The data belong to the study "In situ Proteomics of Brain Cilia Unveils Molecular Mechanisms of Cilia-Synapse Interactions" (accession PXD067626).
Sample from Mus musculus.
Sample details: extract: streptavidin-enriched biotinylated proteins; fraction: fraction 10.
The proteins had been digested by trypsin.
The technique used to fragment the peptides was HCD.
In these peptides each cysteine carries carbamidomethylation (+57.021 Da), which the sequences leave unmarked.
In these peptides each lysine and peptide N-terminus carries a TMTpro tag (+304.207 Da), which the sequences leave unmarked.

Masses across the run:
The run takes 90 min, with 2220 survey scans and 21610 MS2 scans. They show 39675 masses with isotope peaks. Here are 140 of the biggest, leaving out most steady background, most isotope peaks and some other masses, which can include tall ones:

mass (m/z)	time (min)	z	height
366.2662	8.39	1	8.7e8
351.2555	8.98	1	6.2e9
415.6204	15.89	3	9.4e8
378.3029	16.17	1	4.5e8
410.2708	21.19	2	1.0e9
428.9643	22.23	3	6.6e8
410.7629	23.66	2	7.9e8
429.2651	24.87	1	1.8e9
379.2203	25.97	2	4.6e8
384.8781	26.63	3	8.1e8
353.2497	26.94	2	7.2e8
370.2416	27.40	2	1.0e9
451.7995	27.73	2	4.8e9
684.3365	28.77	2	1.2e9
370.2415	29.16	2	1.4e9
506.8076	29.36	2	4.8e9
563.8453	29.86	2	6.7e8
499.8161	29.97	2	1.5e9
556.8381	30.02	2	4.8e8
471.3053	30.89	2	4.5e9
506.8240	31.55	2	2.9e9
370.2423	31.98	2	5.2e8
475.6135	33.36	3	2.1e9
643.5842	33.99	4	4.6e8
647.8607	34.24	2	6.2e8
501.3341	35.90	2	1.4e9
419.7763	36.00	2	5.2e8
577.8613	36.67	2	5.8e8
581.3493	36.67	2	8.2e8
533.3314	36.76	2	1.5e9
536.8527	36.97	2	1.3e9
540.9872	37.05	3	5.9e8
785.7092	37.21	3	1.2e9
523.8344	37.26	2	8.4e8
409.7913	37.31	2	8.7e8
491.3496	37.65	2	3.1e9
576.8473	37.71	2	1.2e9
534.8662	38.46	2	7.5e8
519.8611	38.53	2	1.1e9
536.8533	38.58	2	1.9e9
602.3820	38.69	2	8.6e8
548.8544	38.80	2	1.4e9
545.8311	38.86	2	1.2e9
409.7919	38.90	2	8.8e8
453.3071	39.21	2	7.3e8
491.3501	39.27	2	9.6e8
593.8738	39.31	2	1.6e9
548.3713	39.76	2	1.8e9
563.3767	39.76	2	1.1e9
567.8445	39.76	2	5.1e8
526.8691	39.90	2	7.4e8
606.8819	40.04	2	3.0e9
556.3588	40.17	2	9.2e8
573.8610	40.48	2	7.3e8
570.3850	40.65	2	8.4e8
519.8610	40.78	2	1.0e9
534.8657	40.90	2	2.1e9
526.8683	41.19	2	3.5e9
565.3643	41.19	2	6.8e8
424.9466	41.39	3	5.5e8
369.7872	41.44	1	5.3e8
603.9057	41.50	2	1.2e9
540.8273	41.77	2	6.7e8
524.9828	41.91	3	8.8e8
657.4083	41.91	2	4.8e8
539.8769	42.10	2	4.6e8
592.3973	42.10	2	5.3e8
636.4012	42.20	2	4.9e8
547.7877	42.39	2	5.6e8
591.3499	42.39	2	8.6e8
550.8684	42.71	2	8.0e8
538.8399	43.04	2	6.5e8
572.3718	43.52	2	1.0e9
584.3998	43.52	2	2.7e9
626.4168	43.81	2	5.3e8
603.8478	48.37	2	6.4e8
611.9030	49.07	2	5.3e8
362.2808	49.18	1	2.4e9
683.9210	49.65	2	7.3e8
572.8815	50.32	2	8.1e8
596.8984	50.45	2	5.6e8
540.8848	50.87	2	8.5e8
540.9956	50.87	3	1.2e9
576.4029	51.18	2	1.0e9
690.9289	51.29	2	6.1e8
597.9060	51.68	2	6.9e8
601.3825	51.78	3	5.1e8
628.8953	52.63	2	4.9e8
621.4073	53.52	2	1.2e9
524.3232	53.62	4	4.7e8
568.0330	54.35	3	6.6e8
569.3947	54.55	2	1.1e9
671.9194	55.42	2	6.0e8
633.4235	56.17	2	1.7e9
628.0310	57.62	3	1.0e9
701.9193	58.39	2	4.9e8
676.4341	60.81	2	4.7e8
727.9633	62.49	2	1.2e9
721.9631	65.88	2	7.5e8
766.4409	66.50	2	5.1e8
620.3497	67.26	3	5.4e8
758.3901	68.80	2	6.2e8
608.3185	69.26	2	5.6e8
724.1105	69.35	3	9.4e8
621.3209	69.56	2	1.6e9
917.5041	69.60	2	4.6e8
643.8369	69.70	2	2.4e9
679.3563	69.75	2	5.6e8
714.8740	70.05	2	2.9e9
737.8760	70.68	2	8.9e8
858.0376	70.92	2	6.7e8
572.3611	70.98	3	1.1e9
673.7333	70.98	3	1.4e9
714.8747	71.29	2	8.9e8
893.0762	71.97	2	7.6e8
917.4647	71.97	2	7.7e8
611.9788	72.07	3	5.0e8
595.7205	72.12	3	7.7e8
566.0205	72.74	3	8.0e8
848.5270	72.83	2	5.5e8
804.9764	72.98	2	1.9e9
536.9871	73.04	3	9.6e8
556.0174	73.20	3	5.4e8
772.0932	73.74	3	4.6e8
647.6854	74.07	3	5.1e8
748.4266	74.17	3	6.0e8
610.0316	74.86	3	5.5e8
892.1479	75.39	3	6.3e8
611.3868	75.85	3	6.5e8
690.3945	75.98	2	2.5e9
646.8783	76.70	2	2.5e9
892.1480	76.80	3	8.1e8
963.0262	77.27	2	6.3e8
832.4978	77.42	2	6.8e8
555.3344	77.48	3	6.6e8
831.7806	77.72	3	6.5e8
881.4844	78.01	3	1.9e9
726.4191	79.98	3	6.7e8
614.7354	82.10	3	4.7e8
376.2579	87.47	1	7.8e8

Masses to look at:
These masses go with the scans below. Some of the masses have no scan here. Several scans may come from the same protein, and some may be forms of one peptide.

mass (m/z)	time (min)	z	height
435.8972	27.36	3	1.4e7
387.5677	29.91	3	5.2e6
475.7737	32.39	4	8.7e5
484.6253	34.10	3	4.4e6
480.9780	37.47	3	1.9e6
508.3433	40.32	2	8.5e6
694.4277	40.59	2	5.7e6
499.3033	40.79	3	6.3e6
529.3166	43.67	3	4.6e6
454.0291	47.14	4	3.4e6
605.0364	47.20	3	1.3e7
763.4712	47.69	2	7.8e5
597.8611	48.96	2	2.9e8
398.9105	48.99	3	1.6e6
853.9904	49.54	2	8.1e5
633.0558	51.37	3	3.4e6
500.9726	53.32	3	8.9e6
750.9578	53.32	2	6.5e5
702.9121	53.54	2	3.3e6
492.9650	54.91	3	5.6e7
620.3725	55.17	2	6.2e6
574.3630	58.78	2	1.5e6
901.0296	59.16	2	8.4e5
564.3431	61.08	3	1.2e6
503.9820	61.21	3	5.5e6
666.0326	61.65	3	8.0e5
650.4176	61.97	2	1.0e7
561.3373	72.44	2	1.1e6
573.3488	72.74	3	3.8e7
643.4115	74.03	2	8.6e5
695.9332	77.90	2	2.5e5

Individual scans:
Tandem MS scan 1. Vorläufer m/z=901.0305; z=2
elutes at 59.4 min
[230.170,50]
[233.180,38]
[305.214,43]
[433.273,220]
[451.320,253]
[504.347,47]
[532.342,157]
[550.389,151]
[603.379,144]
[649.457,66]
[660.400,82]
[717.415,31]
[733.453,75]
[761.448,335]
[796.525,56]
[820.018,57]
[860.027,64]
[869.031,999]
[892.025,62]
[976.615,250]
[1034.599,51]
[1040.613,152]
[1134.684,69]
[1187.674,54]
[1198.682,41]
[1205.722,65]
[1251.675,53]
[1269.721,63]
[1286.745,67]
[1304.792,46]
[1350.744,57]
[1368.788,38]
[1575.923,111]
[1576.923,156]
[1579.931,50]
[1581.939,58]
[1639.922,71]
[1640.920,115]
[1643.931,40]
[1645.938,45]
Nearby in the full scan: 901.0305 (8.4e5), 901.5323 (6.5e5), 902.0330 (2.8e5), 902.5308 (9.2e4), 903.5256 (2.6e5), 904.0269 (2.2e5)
Top hit: QVAGTPM[Oxidation]FVVK
Confidence: 75%
Other candidates: QVAGTP[Oxidation]MFVVK [25%]
The peaks do not settle the modification site.
Source protein: Elongation factor 2 (Eef2, P58252)
Peak assignments, taking the likeliest candidate:
451.320  y1
550.389  y2
649.457  y3
796.525  y4
1040.613  y6
1198.682  y8
1269.721  y9
1368.788  y10
433.273  b1
532.342  b2
603.379  b3
660.400  b4
761.448  b5
1251.675  b9
1350.744  b10
976.615  y6-CH4SO
1134.684  y8-CH4SO
1205.722  y9-CH4SO
1304.792  y10-CH4SO
1187.674  b9-CH4SO
1286.745  b10-CH4SO
504.347  a2
733.453  a5
869.031  p-CH4SO++
892.025  p-H2O++
305.214  whole tag

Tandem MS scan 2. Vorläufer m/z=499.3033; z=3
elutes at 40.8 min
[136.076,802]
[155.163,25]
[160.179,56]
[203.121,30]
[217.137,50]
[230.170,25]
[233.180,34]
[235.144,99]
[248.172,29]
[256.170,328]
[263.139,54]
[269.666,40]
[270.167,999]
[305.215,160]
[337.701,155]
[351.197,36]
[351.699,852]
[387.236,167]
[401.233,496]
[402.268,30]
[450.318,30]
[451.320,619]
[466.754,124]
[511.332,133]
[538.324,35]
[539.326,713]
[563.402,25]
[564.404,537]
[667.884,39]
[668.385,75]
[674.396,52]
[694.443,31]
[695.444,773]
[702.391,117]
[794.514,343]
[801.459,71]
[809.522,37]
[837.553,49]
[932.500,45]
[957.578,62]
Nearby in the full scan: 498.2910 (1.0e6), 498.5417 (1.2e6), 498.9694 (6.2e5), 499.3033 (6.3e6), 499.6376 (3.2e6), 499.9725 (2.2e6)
Top hit: PHYVMIK
Confidence: 99%
Other candidates: none in contention
Source protein: Ral GTPase-activating protein subunit alpha-1 (Ralgapa1, Q6GYP7)
Peak assignments:
451.320  y1
564.404  y2
695.444  y3
794.514  y4
957.578  y5
402.268  b1
539.326  b2
270.167  b2++
702.391  b3
351.699  b3++
801.459  b4
401.233  b4++
932.500  b5
466.754  b5++
511.332  a2
674.396  a3
235.144  int. YV-CO
263.139  int. YV
136.076  immonium Y
305.215  whole tag

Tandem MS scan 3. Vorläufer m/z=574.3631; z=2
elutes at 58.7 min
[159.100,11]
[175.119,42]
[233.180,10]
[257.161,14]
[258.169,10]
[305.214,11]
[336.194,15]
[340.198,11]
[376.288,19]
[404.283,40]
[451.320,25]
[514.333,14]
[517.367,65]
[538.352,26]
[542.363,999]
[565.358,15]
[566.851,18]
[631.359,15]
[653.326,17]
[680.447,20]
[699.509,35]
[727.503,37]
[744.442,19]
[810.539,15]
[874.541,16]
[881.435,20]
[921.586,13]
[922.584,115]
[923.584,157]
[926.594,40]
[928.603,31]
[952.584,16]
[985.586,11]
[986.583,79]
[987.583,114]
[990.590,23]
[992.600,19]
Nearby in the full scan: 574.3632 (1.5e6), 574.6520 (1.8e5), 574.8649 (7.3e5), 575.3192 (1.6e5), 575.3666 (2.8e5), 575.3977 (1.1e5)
Top hit: VLPIM[Oxidation]VR
Confidence: 90%
Other candidates: none in contention
Source protein: Ral GTPase-activating protein subunit alpha-1 (Ralgapa1, Q6GYP7)
Peak assignments:
175.119  y1
631.359  y5
744.442  y6
404.283  b1
517.367  b2
727.503  b4
874.541  b5
257.161  y2-NH3
680.447  y6-CH4SO
810.539  b5-CH4SO
376.288  a1
699.509  a4
542.363  p-CH4SO++
565.358  p-H2O++
305.214  whole tag

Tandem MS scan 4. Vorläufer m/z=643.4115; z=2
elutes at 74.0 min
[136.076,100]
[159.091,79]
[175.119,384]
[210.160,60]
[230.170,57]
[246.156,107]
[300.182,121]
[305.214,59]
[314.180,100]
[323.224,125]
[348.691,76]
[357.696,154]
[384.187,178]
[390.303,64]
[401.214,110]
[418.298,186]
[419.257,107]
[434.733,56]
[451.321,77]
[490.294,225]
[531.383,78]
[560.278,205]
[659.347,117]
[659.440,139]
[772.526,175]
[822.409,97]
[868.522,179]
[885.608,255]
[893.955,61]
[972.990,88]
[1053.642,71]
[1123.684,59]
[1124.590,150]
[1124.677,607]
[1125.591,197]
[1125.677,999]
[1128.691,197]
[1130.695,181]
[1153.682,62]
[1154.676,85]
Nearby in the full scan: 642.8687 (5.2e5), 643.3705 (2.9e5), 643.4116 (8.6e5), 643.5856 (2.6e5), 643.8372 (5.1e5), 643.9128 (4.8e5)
Top hit: ILQLLPER
Confidence: 99%
Other candidates: none in contention
Source protein: Ral GTPase-activating protein subunit alpha-1 (Ralgapa1, Q6GYP7)
Peak assignments:
175.119  y1
401.214  y3
868.522  y7
418.298  b1
531.383  b2
659.440  b3
772.526  b4
885.608  b5
384.187  y3-NH3
390.303  a1
305.214  whole tag

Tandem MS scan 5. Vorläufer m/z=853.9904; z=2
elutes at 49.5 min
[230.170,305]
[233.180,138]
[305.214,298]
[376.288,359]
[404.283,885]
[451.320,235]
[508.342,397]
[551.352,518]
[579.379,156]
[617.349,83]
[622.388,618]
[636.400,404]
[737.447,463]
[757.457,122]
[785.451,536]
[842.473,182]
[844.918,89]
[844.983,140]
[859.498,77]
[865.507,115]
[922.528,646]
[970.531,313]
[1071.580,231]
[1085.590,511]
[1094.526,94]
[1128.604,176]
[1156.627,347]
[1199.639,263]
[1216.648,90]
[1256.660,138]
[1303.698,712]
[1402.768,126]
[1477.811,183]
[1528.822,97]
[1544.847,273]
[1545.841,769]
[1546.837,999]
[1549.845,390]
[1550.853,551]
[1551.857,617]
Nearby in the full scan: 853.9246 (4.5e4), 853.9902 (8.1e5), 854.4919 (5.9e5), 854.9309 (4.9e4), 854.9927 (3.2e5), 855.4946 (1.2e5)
Top hit: VFAYGQTGAGK
Confidence: 99%
Other candidates: none in contention
Source protein: Kinesin-like protein KIF21A (Kif21a, Q9QXL2)
Peak assignments:
451.320  y1
508.342  y2
579.379  y3
636.400  y4
737.447  y5
865.507  y6
922.528  y7
1085.590  y8
1156.627  y9
1303.698  y10
404.283  b1
551.352  b2
622.388  b3
785.451  b4
842.473  b5
970.531  b6
1071.580  b7
1128.604  b8
1199.639  b9
1256.660  b10
376.288  a1
757.457  a4
844.983  p-H2O++
305.214  whole tag

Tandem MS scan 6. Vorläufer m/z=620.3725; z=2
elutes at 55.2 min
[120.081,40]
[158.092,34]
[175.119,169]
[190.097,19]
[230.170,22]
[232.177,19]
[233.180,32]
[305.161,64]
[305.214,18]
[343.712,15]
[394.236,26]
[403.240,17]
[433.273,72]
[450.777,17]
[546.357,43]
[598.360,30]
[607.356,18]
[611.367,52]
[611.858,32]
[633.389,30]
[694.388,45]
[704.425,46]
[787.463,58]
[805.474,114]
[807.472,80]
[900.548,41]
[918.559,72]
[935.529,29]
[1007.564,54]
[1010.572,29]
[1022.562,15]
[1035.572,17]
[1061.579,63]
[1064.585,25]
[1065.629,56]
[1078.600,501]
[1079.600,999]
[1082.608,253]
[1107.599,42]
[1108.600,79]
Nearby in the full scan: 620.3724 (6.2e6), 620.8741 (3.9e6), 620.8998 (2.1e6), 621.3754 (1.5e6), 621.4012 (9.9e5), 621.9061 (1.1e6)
Top hit: QLSATIFR
Confidence: 99%
Other candidates: none in contention
Source protein: Importin-4 (Ipo4, Q8VI75)
Peak assignments:
175.119  y1
607.356  y5
694.388  y6
807.472  y7
433.273  b1
546.357  b2
633.389  b3
704.425  b4
805.474  b5
918.559  b6
1065.629  b7
158.092  y1-NH3
305.161  y2-NH3
787.463  b5-H2O
900.548  b6-H2O
611.367  p-H2O++
611.858  p-NH3++
120.081  immonium F
305.214  whole tag

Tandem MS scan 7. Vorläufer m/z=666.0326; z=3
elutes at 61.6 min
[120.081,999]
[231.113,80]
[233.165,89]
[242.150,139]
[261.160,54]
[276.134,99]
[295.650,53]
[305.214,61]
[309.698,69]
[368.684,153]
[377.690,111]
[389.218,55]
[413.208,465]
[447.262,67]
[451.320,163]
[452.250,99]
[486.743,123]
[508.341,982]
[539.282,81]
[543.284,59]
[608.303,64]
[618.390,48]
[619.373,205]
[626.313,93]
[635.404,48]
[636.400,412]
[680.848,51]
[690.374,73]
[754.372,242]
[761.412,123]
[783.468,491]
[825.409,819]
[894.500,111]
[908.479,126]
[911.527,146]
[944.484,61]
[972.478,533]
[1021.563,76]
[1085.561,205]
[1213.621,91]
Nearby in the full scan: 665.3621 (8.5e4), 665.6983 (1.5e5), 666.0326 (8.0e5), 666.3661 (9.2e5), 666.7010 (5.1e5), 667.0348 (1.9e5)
Top hit: M[Oxidation]SSQAFLQFQGK
Confidence: 99%
Other candidates: none in contention
Source protein: Ral GTPase-activating protein subunit alpha-1 (Ralgapa1, Q6GYP7)
Peak assignments:
451.320  y1
508.341  y2
636.400  y3
783.468  y4
911.527  y5
452.250  b1
539.282  b2
626.313  b3
754.372  b4
825.409  b5
972.478  b6
1085.561  b7
1213.621  b8
618.390  y3-H2O
619.373  y3-NH3
894.500  y5-NH3
608.303  b3-H2O
690.374  b4-CH4SO
761.412  b5-CH4SO
908.479  b6-CH4SO
1021.563  b7-CH4SO
944.484  a6
233.165  int. FL-CO
242.150  int. LQ
261.160  int. FL
276.134  int. QF
389.218  int. FLQ
120.081  immonium F
305.214  whole tag

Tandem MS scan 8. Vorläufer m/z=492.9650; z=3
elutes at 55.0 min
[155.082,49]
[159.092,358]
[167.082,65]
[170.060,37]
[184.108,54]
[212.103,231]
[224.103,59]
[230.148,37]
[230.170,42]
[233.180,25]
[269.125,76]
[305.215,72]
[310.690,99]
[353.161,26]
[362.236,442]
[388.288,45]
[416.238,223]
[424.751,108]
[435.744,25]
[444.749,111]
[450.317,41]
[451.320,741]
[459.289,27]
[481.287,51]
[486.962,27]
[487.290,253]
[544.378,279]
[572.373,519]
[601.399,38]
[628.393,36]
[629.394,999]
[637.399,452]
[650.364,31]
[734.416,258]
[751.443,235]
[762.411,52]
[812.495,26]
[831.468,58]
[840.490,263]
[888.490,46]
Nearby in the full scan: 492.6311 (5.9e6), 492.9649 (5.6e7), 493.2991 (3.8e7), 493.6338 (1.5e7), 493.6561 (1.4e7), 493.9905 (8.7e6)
Top hit: GPLGPNWK
Confidence: 99%
Other candidates: none in contention
Source protein: Phosphatidylinositol transfer protein alpha isoform (Pitpna, P53810) (or a close relative)
Peak assignments:
451.320  y1
637.399  y2
751.443  y3
424.751  y4++
362.236  b1
459.289  b2
572.373  b3
629.394  b4
840.490  b6
310.690  y2-NH3++
734.416  y3-NH3
831.468  y4-NH3
416.238  y4-NH3++
888.490  y5-NH3
444.749  y5-NH3++
544.378  a3
601.399  a4
812.495  a6
486.962  p-H2O+++
487.290  p-NH3+++
155.082  int. GP
184.108  int. PN-CO
212.103  int. PN
269.125  int. GPN
159.092  immonium W
305.215  whole tag

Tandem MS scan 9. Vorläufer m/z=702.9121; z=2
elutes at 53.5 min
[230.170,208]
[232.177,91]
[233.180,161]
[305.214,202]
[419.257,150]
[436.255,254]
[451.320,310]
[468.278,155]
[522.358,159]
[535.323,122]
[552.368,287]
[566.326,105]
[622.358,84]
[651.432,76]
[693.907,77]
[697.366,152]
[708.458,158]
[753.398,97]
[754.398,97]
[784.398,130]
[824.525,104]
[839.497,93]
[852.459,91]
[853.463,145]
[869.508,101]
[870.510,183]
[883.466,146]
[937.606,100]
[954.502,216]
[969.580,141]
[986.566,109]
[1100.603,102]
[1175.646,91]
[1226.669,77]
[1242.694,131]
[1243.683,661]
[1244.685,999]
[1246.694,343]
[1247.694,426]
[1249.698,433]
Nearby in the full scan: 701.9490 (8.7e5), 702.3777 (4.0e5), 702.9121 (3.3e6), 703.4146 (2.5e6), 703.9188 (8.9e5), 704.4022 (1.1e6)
Top hit: NFMSVAK
Confidence: 99%
Other candidates: none in contention
Source protein: MOB kinase activator 1A (Mob1a, Q921Y0) (or a close relative)
Peak assignments:
451.320  y1
522.358  y2
708.458  y4
839.497  y5
986.566  y6
419.257  b1
566.326  b2
697.366  b3
784.398  b4
883.466  b5
954.502  b6
693.907  p-H2O++
305.214  whole tag

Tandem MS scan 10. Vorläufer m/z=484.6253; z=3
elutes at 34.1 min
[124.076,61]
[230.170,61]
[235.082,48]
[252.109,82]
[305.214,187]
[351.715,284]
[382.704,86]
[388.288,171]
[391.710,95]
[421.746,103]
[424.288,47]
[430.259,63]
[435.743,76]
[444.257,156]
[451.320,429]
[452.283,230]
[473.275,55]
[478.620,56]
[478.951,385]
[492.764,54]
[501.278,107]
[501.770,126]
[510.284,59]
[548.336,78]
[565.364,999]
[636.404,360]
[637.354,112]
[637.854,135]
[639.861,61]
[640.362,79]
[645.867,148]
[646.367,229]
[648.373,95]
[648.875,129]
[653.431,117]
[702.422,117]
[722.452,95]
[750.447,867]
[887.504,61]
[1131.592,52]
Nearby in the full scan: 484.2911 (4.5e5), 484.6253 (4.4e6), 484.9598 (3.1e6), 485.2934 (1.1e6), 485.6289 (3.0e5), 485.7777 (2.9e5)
Top hit: FLANHNK
Confidence: 98%
Other candidates: none in contention
Source protein: Cytoplasmic FMR1-interacting protein 1 (Cyfip1, Q7TMB8)
Peak assignments:
451.320  y1
702.422  y3
351.715  y3++
452.283  b1
565.364  b2
636.404  b3
750.447  b4
887.504  b5
444.257  b5++
501.278  b6++
548.336  y2-NH3
435.743  b5-NH3++
492.764  b6-NH3++
424.288  a1
722.452  a4
478.620  p-H2O+++
478.951  p-NH3+++
252.109  int. NH
305.214  whole tag

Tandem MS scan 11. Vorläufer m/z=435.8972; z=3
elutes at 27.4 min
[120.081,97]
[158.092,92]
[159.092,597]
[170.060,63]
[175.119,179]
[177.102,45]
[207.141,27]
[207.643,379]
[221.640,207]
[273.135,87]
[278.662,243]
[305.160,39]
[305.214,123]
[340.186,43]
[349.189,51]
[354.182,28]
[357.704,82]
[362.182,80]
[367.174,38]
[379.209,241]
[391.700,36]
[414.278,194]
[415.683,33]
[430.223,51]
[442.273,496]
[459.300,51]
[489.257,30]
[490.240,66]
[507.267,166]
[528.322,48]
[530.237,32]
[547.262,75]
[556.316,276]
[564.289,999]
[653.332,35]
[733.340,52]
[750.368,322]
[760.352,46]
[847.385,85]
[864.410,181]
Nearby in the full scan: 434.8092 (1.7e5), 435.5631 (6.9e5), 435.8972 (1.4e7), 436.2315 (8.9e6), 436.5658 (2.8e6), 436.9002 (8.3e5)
Top hit: HNWGQGFR
Confidence: 99%
Other candidates: none in contention
Source protein: Derlin-1 (Derl1, Q99J56)
Peak assignments:
175.119  y1
379.209  y3
507.267  y4
564.289  y5
750.368  y6
864.410  y7
442.273  b1
221.640  b1++
556.316  b2
278.662  b2++
158.092  y1-NH3
305.160  y2-NH3
362.182  y3-NH3
489.257  y4-H2O
490.240  y4-NH3
547.262  y5-NH3
733.340  y6-NH3
367.174  y6-NH3++
847.385  y7-NH3
391.700  b4-NH3++
414.278  a1
528.322  a2
430.223  p-NH3+++
120.081  immonium F
159.092  immonium W
305.214  whole tag

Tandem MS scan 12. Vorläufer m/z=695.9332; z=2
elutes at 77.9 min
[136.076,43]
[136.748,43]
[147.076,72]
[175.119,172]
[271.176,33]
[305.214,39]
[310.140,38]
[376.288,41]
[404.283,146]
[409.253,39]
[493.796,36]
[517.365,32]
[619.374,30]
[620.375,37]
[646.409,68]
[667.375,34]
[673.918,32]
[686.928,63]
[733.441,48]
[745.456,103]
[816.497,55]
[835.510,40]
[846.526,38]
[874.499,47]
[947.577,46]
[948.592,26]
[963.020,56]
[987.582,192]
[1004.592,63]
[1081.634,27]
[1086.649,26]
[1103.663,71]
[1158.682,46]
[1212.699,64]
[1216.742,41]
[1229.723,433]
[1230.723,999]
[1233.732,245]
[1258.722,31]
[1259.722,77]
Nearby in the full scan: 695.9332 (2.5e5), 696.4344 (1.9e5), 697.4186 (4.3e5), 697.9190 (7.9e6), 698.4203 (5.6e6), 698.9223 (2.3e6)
Top hit: VLESLTGVLR
Confidence: 99%
Other candidates: none in contention
Source protein: Importin-4 (Ipo4, Q8VI75)
Peak assignments:
175.119  y1
745.456  y7
874.499  y8
987.582  y9
404.283  b1
517.365  b2
646.409  b3
733.441  b4
846.526  b5
947.577  b6
1004.592  b7
1103.663  b8
1216.742  b9
271.176  y2-NH3
376.288  a1
686.928  p-H2O++
305.214  whole tag

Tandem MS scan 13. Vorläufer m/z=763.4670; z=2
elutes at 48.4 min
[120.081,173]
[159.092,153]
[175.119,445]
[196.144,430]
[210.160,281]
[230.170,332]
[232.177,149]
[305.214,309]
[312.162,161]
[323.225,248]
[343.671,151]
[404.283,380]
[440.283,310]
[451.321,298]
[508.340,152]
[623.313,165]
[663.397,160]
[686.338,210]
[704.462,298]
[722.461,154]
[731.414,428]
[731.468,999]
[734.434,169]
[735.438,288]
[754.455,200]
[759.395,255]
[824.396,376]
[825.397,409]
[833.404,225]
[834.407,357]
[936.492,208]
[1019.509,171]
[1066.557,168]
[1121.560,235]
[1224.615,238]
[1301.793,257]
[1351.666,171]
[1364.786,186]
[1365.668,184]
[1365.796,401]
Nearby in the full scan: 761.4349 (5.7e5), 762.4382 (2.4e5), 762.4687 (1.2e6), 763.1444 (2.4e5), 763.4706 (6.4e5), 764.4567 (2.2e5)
Top hit: VLM[Oxidation]ASPVGK
Confidence: 90%
Other candidates: none in contention
Source protein: Importin-4 (Ipo4, Q8VI75)
Peak assignments:
451.321  y1
508.340  y2
704.462  y4
404.283  b1
735.438  b4
731.468  p-CH4SO++
754.455  p-H2O++
305.214  whole tag

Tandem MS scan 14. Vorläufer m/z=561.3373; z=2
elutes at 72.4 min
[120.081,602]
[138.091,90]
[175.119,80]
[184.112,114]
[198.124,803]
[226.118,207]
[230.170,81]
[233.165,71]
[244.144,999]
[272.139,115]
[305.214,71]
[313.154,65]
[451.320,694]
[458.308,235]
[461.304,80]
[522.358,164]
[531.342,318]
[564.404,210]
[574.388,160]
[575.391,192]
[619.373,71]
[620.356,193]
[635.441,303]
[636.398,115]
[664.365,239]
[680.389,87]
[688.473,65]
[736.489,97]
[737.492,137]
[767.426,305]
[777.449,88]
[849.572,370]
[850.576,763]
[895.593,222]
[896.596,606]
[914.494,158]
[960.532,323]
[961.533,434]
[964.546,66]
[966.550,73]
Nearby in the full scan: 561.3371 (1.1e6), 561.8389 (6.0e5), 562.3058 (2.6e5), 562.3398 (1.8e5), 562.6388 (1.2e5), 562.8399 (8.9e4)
Top hit: IMDILGR
Confidence: 85%
Other candidates: none in contention
Source protein: Dedicator of cytokinesis protein 3 (Dock3, Q8CIQ7)
Peak assignments:
175.119  y1
458.308  y4
664.365  b3
777.449  b4
305.214  whole tag

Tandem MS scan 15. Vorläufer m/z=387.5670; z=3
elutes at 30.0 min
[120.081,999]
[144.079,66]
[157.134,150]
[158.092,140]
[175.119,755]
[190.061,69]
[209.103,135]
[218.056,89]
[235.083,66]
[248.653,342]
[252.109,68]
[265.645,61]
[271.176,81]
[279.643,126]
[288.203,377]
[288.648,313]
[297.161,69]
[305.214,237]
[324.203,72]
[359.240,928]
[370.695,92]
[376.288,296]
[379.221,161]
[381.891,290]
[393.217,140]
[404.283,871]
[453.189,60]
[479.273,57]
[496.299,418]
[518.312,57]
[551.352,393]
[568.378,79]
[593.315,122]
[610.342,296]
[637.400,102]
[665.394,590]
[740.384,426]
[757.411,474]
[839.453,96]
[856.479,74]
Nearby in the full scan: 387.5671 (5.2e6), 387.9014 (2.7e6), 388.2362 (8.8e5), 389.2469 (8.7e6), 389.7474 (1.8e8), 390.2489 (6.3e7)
Top hit: VFNHAIR
Confidence: 99%
Other candidates: none in contention
Source protein: Cytoplasmic FMR1-interacting protein 1 (Cyfip1, Q7TMB8)
Peak assignments:
175.119  y1
288.203  y2
359.240  y3
496.299  y4
248.653  y4++
610.342  y5
757.411  y6
404.283  b1
551.352  b2
665.394  b3
158.092  y1-NH3
271.176  y2-NH3
479.273  y4-NH3
593.315  y5-NH3
297.161  y5-NH3++
740.384  y6-NH3
370.695  y6-NH3++
393.217  b4-NH3++
376.288  a1
637.400  a3
381.891  p-NH3+++
209.103  int. HA
252.109  int. NH
120.081  immonium F
305.214  whole tag

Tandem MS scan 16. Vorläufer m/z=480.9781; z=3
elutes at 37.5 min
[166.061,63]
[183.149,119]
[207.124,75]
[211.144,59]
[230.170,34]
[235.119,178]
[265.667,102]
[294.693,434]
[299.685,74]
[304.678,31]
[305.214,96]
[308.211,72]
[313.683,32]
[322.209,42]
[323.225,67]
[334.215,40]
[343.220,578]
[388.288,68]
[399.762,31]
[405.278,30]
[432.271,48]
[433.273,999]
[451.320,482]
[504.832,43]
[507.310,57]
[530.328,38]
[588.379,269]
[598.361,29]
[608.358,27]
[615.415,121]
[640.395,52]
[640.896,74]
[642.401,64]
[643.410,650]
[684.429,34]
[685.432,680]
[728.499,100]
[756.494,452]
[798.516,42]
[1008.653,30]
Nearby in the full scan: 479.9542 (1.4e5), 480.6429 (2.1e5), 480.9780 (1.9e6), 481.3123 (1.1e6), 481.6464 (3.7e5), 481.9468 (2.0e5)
Top hit: QPLLPHK
Confidence: 99%
Other candidates: none in contention
Source protein: Solute carrier family 22 member 23 (Slc22a23, Q3UHH2)
Peak assignments:
451.320  y1
588.379  y2
294.693  y2++
685.432  y3
343.220  y3++
798.516  y4
399.762  y4++
1008.653  y6
504.832  y6++
433.273  b1
530.328  b2
643.410  b3
756.494  b4
405.278  a1
615.415  a3
728.499  a4
183.149  int. PL-CO
207.124  int. PH-CO
211.144  int. PL
235.119  int. PH
305.214  whole tag

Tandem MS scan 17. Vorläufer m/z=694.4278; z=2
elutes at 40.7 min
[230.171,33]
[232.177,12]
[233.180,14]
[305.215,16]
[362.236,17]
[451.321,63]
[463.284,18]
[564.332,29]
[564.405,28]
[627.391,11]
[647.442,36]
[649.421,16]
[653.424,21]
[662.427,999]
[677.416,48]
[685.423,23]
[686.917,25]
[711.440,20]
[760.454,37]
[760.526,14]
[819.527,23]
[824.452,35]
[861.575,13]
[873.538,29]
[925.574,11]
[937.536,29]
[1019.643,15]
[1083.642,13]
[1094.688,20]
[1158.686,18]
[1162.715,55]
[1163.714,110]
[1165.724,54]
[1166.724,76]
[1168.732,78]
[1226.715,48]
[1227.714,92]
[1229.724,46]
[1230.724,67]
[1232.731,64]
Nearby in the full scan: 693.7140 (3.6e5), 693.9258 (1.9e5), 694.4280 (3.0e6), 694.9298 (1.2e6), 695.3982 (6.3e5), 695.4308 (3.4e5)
Top hit: GTTLM[Oxidation]IK
Confidence: 90%
Other candidates: none in contention
Source protein: Trafficking protein particle complex subunit 5 (Trappc5, Q9CQA1)
Peak assignments:
451.321  y1
564.405  y2
711.440  y3
925.574  y5
362.236  b1
463.284  b2
564.332  b3
677.416  b4
824.452  b5
937.536  b6
647.442  y3-CH4SO
760.526  y4-CH4SO
861.575  y5-CH4SO
760.454  b5-CH4SO
873.538  b6-CH4SO
649.421  a4
662.427  p-CH4SO++
685.423  p-H2O++
305.215  whole tag

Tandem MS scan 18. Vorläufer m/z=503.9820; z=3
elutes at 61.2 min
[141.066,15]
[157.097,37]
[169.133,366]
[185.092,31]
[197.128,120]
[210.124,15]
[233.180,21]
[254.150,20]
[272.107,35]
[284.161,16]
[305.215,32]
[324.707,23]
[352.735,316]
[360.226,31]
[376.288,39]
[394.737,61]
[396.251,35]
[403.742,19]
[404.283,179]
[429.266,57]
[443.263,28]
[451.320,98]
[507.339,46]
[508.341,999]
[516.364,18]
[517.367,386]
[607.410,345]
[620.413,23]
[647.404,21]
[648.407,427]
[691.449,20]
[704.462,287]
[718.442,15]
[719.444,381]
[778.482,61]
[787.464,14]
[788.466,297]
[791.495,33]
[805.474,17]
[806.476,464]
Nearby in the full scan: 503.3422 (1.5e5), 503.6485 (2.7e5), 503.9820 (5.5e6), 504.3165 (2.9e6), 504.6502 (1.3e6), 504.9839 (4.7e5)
Against scan 13, this peptide measures about 16.00 Da lighter. Recurring here: scan 13's b1, y1, y2 and y4. Moved by the same mass: that scan's b4 to 719.444.
Top hit: VLMASPVGK
Confidence: 99%
Other candidates: none in contention
Source protein: Importin-4 (Ipo4, Q8VI75)
Peak assignments:
451.320  y1
508.341  y2
607.410  y3
704.462  y4
352.735  y4++
791.495  y5
396.251  y5++
404.283  b1
517.367  b2
648.407  b3
719.444  b4
806.476  b5
788.466  b5-H2O
376.288  a1
620.413  a3
691.449  a4
778.482  a5
157.097  int. VG
169.133  int. PV-CO
185.092  int. SP
197.128  int. PV
254.150  int. PVG
284.161  int. SPV
305.215  whole tag

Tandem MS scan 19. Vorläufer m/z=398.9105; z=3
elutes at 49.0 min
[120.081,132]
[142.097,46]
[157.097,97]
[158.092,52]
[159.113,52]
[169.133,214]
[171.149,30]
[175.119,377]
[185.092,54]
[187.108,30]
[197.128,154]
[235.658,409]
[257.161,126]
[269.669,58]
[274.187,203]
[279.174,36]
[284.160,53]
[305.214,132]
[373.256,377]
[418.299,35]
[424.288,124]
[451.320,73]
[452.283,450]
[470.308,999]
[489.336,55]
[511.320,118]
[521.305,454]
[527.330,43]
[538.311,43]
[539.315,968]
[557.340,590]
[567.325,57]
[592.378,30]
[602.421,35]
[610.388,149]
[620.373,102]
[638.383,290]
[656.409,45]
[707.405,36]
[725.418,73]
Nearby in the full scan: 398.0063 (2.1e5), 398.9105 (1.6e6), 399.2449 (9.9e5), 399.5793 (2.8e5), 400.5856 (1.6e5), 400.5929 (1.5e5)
Top hit: FSVSPVVR
Confidence: 99%
Other candidates: none in contention
Source protein: Elongation factor 2 (Eef2, P58252)
Peak assignments:
175.119  y1
274.187  y2
373.256  y3
470.308  y4
235.658  y4++
557.340  y5
279.174  y5++
656.409  y6
452.283  b1
539.315  b2
638.383  b3
725.418  b4
158.092  y1-NH3
257.161  y2-NH3
521.305  b2-H2O
620.373  b3-H2O
707.405  b4-H2O
424.288  a1
511.320  a2
610.388  a3
157.097  int. SP-CO
159.113  int. SV-CO
169.133  int. PV-CO
185.092  int. SP
187.108  int. SV
197.128  int. PV
284.160  int. VSP
120.081  immonium F
305.214  whole tag

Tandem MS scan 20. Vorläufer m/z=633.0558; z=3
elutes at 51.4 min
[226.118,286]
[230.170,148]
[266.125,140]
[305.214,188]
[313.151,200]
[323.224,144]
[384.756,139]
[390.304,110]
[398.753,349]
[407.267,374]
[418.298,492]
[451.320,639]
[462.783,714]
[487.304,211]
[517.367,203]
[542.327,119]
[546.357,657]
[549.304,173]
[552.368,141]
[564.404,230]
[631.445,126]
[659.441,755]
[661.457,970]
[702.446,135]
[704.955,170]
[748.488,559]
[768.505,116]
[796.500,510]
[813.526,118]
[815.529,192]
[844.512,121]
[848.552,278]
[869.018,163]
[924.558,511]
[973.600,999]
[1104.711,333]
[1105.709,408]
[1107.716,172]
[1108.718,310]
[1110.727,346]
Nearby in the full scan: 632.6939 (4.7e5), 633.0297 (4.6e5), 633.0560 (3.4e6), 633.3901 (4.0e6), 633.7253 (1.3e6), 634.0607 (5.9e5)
Top hit: LQIHQPQSPLK
Confidence: 99%
Other candidates: none in contention
Source protein: Ral GTPase-activating protein subunit alpha-1 (Ralgapa1, Q6GYP7)
Peak assignments:
451.320  y1
564.404  y2
661.457  y3
748.488  y4
973.600  y6
487.304  y6++
418.298  b1
546.357  b2
659.441  b3
796.500  b4
398.753  b4++
924.558  b5
462.783  b5++
542.327  y7-H2O++
390.304  a1
631.445  a3
768.505  a4
226.118  int. QP
266.125  int. HQ
313.151  int. PQS
305.214  whole tag

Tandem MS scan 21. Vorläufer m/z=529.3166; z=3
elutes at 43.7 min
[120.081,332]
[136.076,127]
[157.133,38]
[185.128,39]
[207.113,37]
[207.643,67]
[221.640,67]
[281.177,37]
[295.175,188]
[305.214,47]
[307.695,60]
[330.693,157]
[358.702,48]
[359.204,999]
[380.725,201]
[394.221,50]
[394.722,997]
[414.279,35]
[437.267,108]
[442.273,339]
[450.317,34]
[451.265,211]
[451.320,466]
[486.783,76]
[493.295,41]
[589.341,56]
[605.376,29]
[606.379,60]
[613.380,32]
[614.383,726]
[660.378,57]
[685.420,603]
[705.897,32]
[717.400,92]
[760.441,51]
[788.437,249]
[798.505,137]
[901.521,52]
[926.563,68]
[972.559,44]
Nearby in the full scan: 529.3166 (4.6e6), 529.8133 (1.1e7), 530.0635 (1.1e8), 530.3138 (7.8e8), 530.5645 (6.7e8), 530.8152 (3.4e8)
Top hit: HFAGALAYK
Confidence: 99%
Other candidates: none in contention
Source protein: Dedicator of cytokinesis protein 3 (Dock3, Q8CIQ7)
Peak assignments:
451.320  y1
614.383  y2
307.695  y2++
685.420  y3
798.505  y4
926.563  y6
442.273  b1
221.640  b1++
589.341  b2
295.175  b2++
660.378  b3
330.693  b3++
717.400  b4
359.204  b4++
788.437  b5
394.722  b5++
901.521  b6
451.265  b6++
972.559  b7
486.783  b7++
414.279  a1
760.441  a5
157.133  int. AL-CO
185.128  int. AL
120.081  immonium F
136.076  immonium Y
305.214  whole tag

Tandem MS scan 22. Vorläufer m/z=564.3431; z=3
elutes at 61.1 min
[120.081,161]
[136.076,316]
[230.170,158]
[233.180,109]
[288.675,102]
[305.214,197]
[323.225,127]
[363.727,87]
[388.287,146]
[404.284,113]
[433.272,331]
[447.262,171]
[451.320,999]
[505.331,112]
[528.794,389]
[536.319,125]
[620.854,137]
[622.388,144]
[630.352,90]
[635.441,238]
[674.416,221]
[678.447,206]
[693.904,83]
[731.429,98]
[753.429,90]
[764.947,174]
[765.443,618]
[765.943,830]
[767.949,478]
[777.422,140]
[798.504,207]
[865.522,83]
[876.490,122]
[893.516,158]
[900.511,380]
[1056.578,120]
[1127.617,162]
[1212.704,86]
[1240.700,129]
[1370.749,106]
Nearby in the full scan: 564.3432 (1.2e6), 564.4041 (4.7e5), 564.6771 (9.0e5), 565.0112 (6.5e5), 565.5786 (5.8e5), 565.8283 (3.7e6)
Top hit: RDAFVYAIK
Confidence: 99%
Other candidates: none in contention
Source protein: Transmembrane 9 superfamily member 3 (Tm9sf3, Q9ET30)
Peak assignments:
451.320  y1
635.441  y3
798.504  y4
288.675  b2++
893.516  b5
447.262  b5++
1056.578  b6
528.794  b6++
1127.617  b7
1240.700  b8
620.854  b8++
1212.704  y8-H2O
630.352  b3-NH3
777.422  b4-NH3
876.490  b5-NH3
865.522  a5
120.081  immonium F
136.076  immonium Y
305.214  whole tag

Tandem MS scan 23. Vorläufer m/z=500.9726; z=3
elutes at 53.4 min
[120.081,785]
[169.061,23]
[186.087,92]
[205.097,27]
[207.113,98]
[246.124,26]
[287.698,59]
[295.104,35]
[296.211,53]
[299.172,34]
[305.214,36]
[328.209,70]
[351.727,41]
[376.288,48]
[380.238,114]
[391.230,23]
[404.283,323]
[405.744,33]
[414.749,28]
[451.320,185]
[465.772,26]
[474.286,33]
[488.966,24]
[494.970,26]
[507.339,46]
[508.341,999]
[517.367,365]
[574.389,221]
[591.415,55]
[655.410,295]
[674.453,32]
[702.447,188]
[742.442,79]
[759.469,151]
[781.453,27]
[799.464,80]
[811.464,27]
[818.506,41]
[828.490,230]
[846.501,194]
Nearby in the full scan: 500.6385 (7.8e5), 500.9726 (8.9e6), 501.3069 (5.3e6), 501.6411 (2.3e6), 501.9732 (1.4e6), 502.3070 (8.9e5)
Top hit: VLGQGSFGK
Confidence: 99%
Other candidates: none in contention
Source protein: Ribosomal protein S6 kinase alpha-1 (Rps6ka1, P18653) (or a close relative)
Peak assignments:
451.320  y1
508.341  y2
655.410  y3
328.209  y3++
742.442  y4
799.464  y5
404.283  b1
517.367  b2
574.389  b3
702.447  b4
759.469  b5
846.501  b6
781.453  y5-H2O
391.230  y5-H2O++
828.490  b6-H2O
376.288  a1
674.453  a4
818.506  a6
494.970  p-H2O+++
186.087  int. GQ
205.097  int. FG
299.172  int. LGQ
120.081  immonium F
305.214  whole tag

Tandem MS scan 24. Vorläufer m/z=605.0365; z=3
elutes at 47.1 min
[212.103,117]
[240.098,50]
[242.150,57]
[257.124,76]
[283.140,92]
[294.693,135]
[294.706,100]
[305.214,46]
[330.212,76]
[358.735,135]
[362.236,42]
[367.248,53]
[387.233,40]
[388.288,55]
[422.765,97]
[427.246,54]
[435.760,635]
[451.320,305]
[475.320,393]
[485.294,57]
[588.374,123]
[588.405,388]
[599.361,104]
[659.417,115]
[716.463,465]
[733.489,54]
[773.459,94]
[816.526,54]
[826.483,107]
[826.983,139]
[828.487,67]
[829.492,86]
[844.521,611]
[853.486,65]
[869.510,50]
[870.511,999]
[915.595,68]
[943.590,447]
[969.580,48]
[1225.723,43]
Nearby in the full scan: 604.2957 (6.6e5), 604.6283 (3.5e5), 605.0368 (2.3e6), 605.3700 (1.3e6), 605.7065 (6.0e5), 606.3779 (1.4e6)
Top hit: GLLQQVPNAHK
Confidence: 99%
Other candidates: none in contention
Source protein: Kinesin-like protein KIF21A (Kif21a, Q9QXL2)
Peak assignments:
451.320  y1
588.374  y2
294.693  y2++
659.417  y3
330.212  y3++
773.459  y4
387.233  y4++
870.511  y5
435.760  y5++
969.580  y6
485.294  y6++
362.236  b1
475.320  b2
588.405  b3
716.463  b4
844.521  b5
943.590  b6
1225.723  b9
853.486  y5-NH3
427.246  y5-NH3++
816.526  a5
915.595  a6
599.361  p-NH3+++
212.103  int. PN
242.150  int. LQ
257.124  int. QQ
283.140  int. PNA
305.214  whole tag

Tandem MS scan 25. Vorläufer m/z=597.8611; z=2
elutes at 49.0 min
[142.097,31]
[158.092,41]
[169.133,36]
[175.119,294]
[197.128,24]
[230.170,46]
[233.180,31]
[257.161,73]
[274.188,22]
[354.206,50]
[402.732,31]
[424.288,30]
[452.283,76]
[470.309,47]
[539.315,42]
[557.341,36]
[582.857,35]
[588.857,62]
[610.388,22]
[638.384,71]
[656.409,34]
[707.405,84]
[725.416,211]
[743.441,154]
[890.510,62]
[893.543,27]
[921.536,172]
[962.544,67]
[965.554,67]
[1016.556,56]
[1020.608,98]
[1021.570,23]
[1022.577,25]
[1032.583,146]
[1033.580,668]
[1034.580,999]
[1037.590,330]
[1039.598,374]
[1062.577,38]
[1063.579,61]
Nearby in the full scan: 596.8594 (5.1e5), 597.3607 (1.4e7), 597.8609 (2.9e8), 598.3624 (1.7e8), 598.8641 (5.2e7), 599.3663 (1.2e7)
Same neutral mass as scan 19, in a different charge state and at about the same time. Shared peaks include scan 19's b2, b3, b4, y1, y2, y4, y5 and y6.
Top hit: FSVSPVVR
Confidence: 99%
Other candidates: none in contention
Source protein: Elongation factor 2 (Eef2, P58252)
Peak assignments:
175.119  y1
274.188  y2
470.309  y4
557.341  y5
656.409  y6
743.441  y7
452.283  b1
539.315  b2
638.384  b3
725.416  b4
921.536  b6
1020.608  b7
158.092  y1-NH3
257.161  y2-NH3
707.405  b4-H2O
424.288  a1
610.388  a3
893.543  a6
588.857  p-H2O++

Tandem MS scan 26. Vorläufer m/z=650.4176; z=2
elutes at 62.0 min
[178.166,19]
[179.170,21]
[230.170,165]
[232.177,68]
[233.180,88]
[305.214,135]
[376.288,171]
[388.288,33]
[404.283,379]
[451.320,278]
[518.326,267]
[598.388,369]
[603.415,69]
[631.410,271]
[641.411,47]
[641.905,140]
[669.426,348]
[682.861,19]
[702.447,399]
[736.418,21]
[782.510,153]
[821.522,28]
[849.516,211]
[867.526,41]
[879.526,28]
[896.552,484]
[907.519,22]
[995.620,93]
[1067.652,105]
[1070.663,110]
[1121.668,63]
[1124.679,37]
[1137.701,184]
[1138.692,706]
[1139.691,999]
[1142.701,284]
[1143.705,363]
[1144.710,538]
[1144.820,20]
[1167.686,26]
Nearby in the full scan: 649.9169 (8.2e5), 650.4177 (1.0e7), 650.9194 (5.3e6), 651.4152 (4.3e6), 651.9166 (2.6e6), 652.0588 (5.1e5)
Top hit: VAGVAFK
Confidence: 85%
Other candidates: none in contention
Source protein: T-complex protein 1 subunit eta (Cct7, P80313)
Peak assignments:
451.320  y1
598.388  y2
669.426  y3
896.552  y6
404.283  b1
631.410  b4
702.447  b5
849.516  b6
879.526  y6-NH3
376.288  a1
603.415  a4
821.522  a6
641.411  p-H2O++
641.905  p-NH3++
305.214  whole tag

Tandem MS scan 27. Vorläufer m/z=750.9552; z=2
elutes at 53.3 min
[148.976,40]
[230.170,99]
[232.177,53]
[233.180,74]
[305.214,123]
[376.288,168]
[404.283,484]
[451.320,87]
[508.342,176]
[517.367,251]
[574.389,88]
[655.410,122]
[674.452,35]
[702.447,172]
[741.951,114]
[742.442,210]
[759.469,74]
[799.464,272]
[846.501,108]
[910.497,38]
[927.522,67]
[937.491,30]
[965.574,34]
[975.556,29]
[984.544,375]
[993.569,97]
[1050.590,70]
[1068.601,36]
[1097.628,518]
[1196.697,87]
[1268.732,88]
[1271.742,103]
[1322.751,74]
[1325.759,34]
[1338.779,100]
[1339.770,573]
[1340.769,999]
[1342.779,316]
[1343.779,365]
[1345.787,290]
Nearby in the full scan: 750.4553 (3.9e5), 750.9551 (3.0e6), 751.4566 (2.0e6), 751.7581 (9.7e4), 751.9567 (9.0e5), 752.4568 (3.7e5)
Same neutral mass as scan 23, at another charge and at about the same time. Shared peaks include that scan's b4, b5, b6, y1, y2, y3, y4 and y5.
Top hit: VLGQGSFGK
Confidence: 99%
Other candidates: none in contention
Source protein: Ribosomal protein S6 kinase alpha-1 (Rps6ka1, P18653) (or a close relative)
Peak assignments:
451.320  y1
508.342  y2
655.410  y3
742.442  y4
799.464  y5
927.522  y6
984.544  y7
1097.628  y8
404.283  b1
517.367  b2
574.389  b3
702.447  b4
759.469  b5
846.501  b6
993.569  b7
1050.590  b8
910.497  y6-NH3
975.556  b7-H2O
376.288  a1
674.452  a4
965.574  a7
741.951  p-H2O++
305.214  whole tag

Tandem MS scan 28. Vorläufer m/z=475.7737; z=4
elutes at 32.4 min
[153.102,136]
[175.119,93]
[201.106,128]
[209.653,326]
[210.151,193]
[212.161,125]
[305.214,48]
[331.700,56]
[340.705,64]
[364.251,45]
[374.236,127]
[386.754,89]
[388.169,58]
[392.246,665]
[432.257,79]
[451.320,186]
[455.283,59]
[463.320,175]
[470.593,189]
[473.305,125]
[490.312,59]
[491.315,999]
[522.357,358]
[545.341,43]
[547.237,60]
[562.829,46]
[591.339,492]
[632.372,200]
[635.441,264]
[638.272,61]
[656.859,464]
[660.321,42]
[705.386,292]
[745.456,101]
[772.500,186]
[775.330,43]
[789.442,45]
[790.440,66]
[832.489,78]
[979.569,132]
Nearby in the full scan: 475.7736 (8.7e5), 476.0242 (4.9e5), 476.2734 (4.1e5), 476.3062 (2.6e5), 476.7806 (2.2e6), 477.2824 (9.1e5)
Top hit: SVPMGNTHHLAK
Confidence: 99%
Other candidates: none in contention
Source protein: Importin-4 (Ipo4, Q8VI75)
Peak assignments:
451.320  y1
522.357  y2
635.441  y3
772.500  y4
386.754  y4++
455.283  y5++
562.829  y7++
591.339  y8++
656.859  y9++
705.386  y10++
470.593  y10+++
392.246  b1
491.315  b2
473.305  b2-H2O
364.251  a1
463.320  a2
638.272  int. PMGNTH
305.214  whole tag

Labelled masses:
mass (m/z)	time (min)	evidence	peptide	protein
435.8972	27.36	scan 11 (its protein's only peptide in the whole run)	HNWGQGFR	Derl1 (rests on one peptide)
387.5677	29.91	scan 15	VFNHAIR	Cyfip1
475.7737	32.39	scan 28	SVPMGNTHHLAK	Ipo4
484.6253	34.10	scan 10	FLANHNK	Cyfip1
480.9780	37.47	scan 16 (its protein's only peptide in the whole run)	QPLLPHK	Slc22a23 (rests on one peptide)
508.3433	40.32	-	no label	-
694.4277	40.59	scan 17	GTTLM[Oxidation]IK	Trappc5
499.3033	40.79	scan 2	PHYVMIK	Ralgapa1
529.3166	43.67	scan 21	HFAGALAYK	Dock3
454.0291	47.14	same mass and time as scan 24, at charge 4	GLLQQVPNAHK	Kif21a
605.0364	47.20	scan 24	GLLQQVPNAHK	Kif21a
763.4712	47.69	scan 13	VLM[Oxidation]ASPVGK	Ipo4
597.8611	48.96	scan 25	FSVSPVVR	Eef2
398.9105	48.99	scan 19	FSVSPVVR	Eef2
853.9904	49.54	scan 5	VFAYGQTGAGK	Kif21a
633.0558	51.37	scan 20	LQIHQPQSPLK	Ralgapa1
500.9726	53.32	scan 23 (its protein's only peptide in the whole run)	VLGQGSFGK	Rps6ka1 (or a close relative) (rests on one peptide)
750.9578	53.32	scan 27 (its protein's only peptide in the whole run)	VLGQGSFGK	Rps6ka1 (or a close relative) (rests on one peptide)
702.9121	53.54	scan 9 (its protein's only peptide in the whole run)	NFMSVAK	Mob1a (or a close relative) (rests on one peptide)
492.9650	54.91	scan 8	GPLGPNWK	Pitpna (or a close relative)
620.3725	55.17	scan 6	QLSATIFR	Ipo4
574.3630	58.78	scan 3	VLPIM[Oxidation]VR	Ralgapa1
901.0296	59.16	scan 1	QVAGTPM[Oxidation]FVVK (site uncertain)	Eef2
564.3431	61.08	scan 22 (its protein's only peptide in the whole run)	RDAFVYAIK	Tm9sf3 (rests on one peptide)
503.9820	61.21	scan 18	VLMASPVGK	Ipo4
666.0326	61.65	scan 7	M[Oxidation]SSQAFLQFQGK	Ralgapa1
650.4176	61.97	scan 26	VAGVAFK	Cct7
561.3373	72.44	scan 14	IMDILGR	Dock3
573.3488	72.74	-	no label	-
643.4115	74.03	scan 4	ILQLLPER	Ralgapa1
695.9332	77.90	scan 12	VLESLTGVLR	Ipo4

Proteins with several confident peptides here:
- Scans 1, 19 and 25: 2 peptides of Elongation factor 2 (Eef2, P58252). These scans cover residues 499-506 and 775-785 of its 858 residues.
- Scans 2, 3, 4, 7 and 20: 5 peptides of Ral GTPase-activating protein subunit alpha-1 (Ralgapa1, Q6GYP7). These scans cover residues 91-98, 276-282, 595-606, 1349-1359 and 1966-1972 of its 2035 residues.
- Scans 5 and 24: 2 peptides of Kinesin-like protein KIF21A (Kif21a, Q9QXL2). These scans cover residues 84-94 and 1572-1582 of its 1672 residues.
- Scans 6, 12, 13, 18 and 28: 4 peptides of Importin-4 (Ipo4, Q8VI75). These scans cover residues 102-109, 446-457, 773-782 and 969-977 of its 1082 residues.
- Scans 10 and 15: 2 peptides of Cytoplasmic FMR1-interacting protein 1 (Cyfip1, Q7TMB8). These scans cover residues 213-219 and 471-477 of its 1253 residues.
- Scans 14 and 21: 2 peptides of Dedicator of cytokinesis protein 3 (Dock3, Q8CIQ7). These scans cover residues 621-627 and 692-700 of its 2027 residues.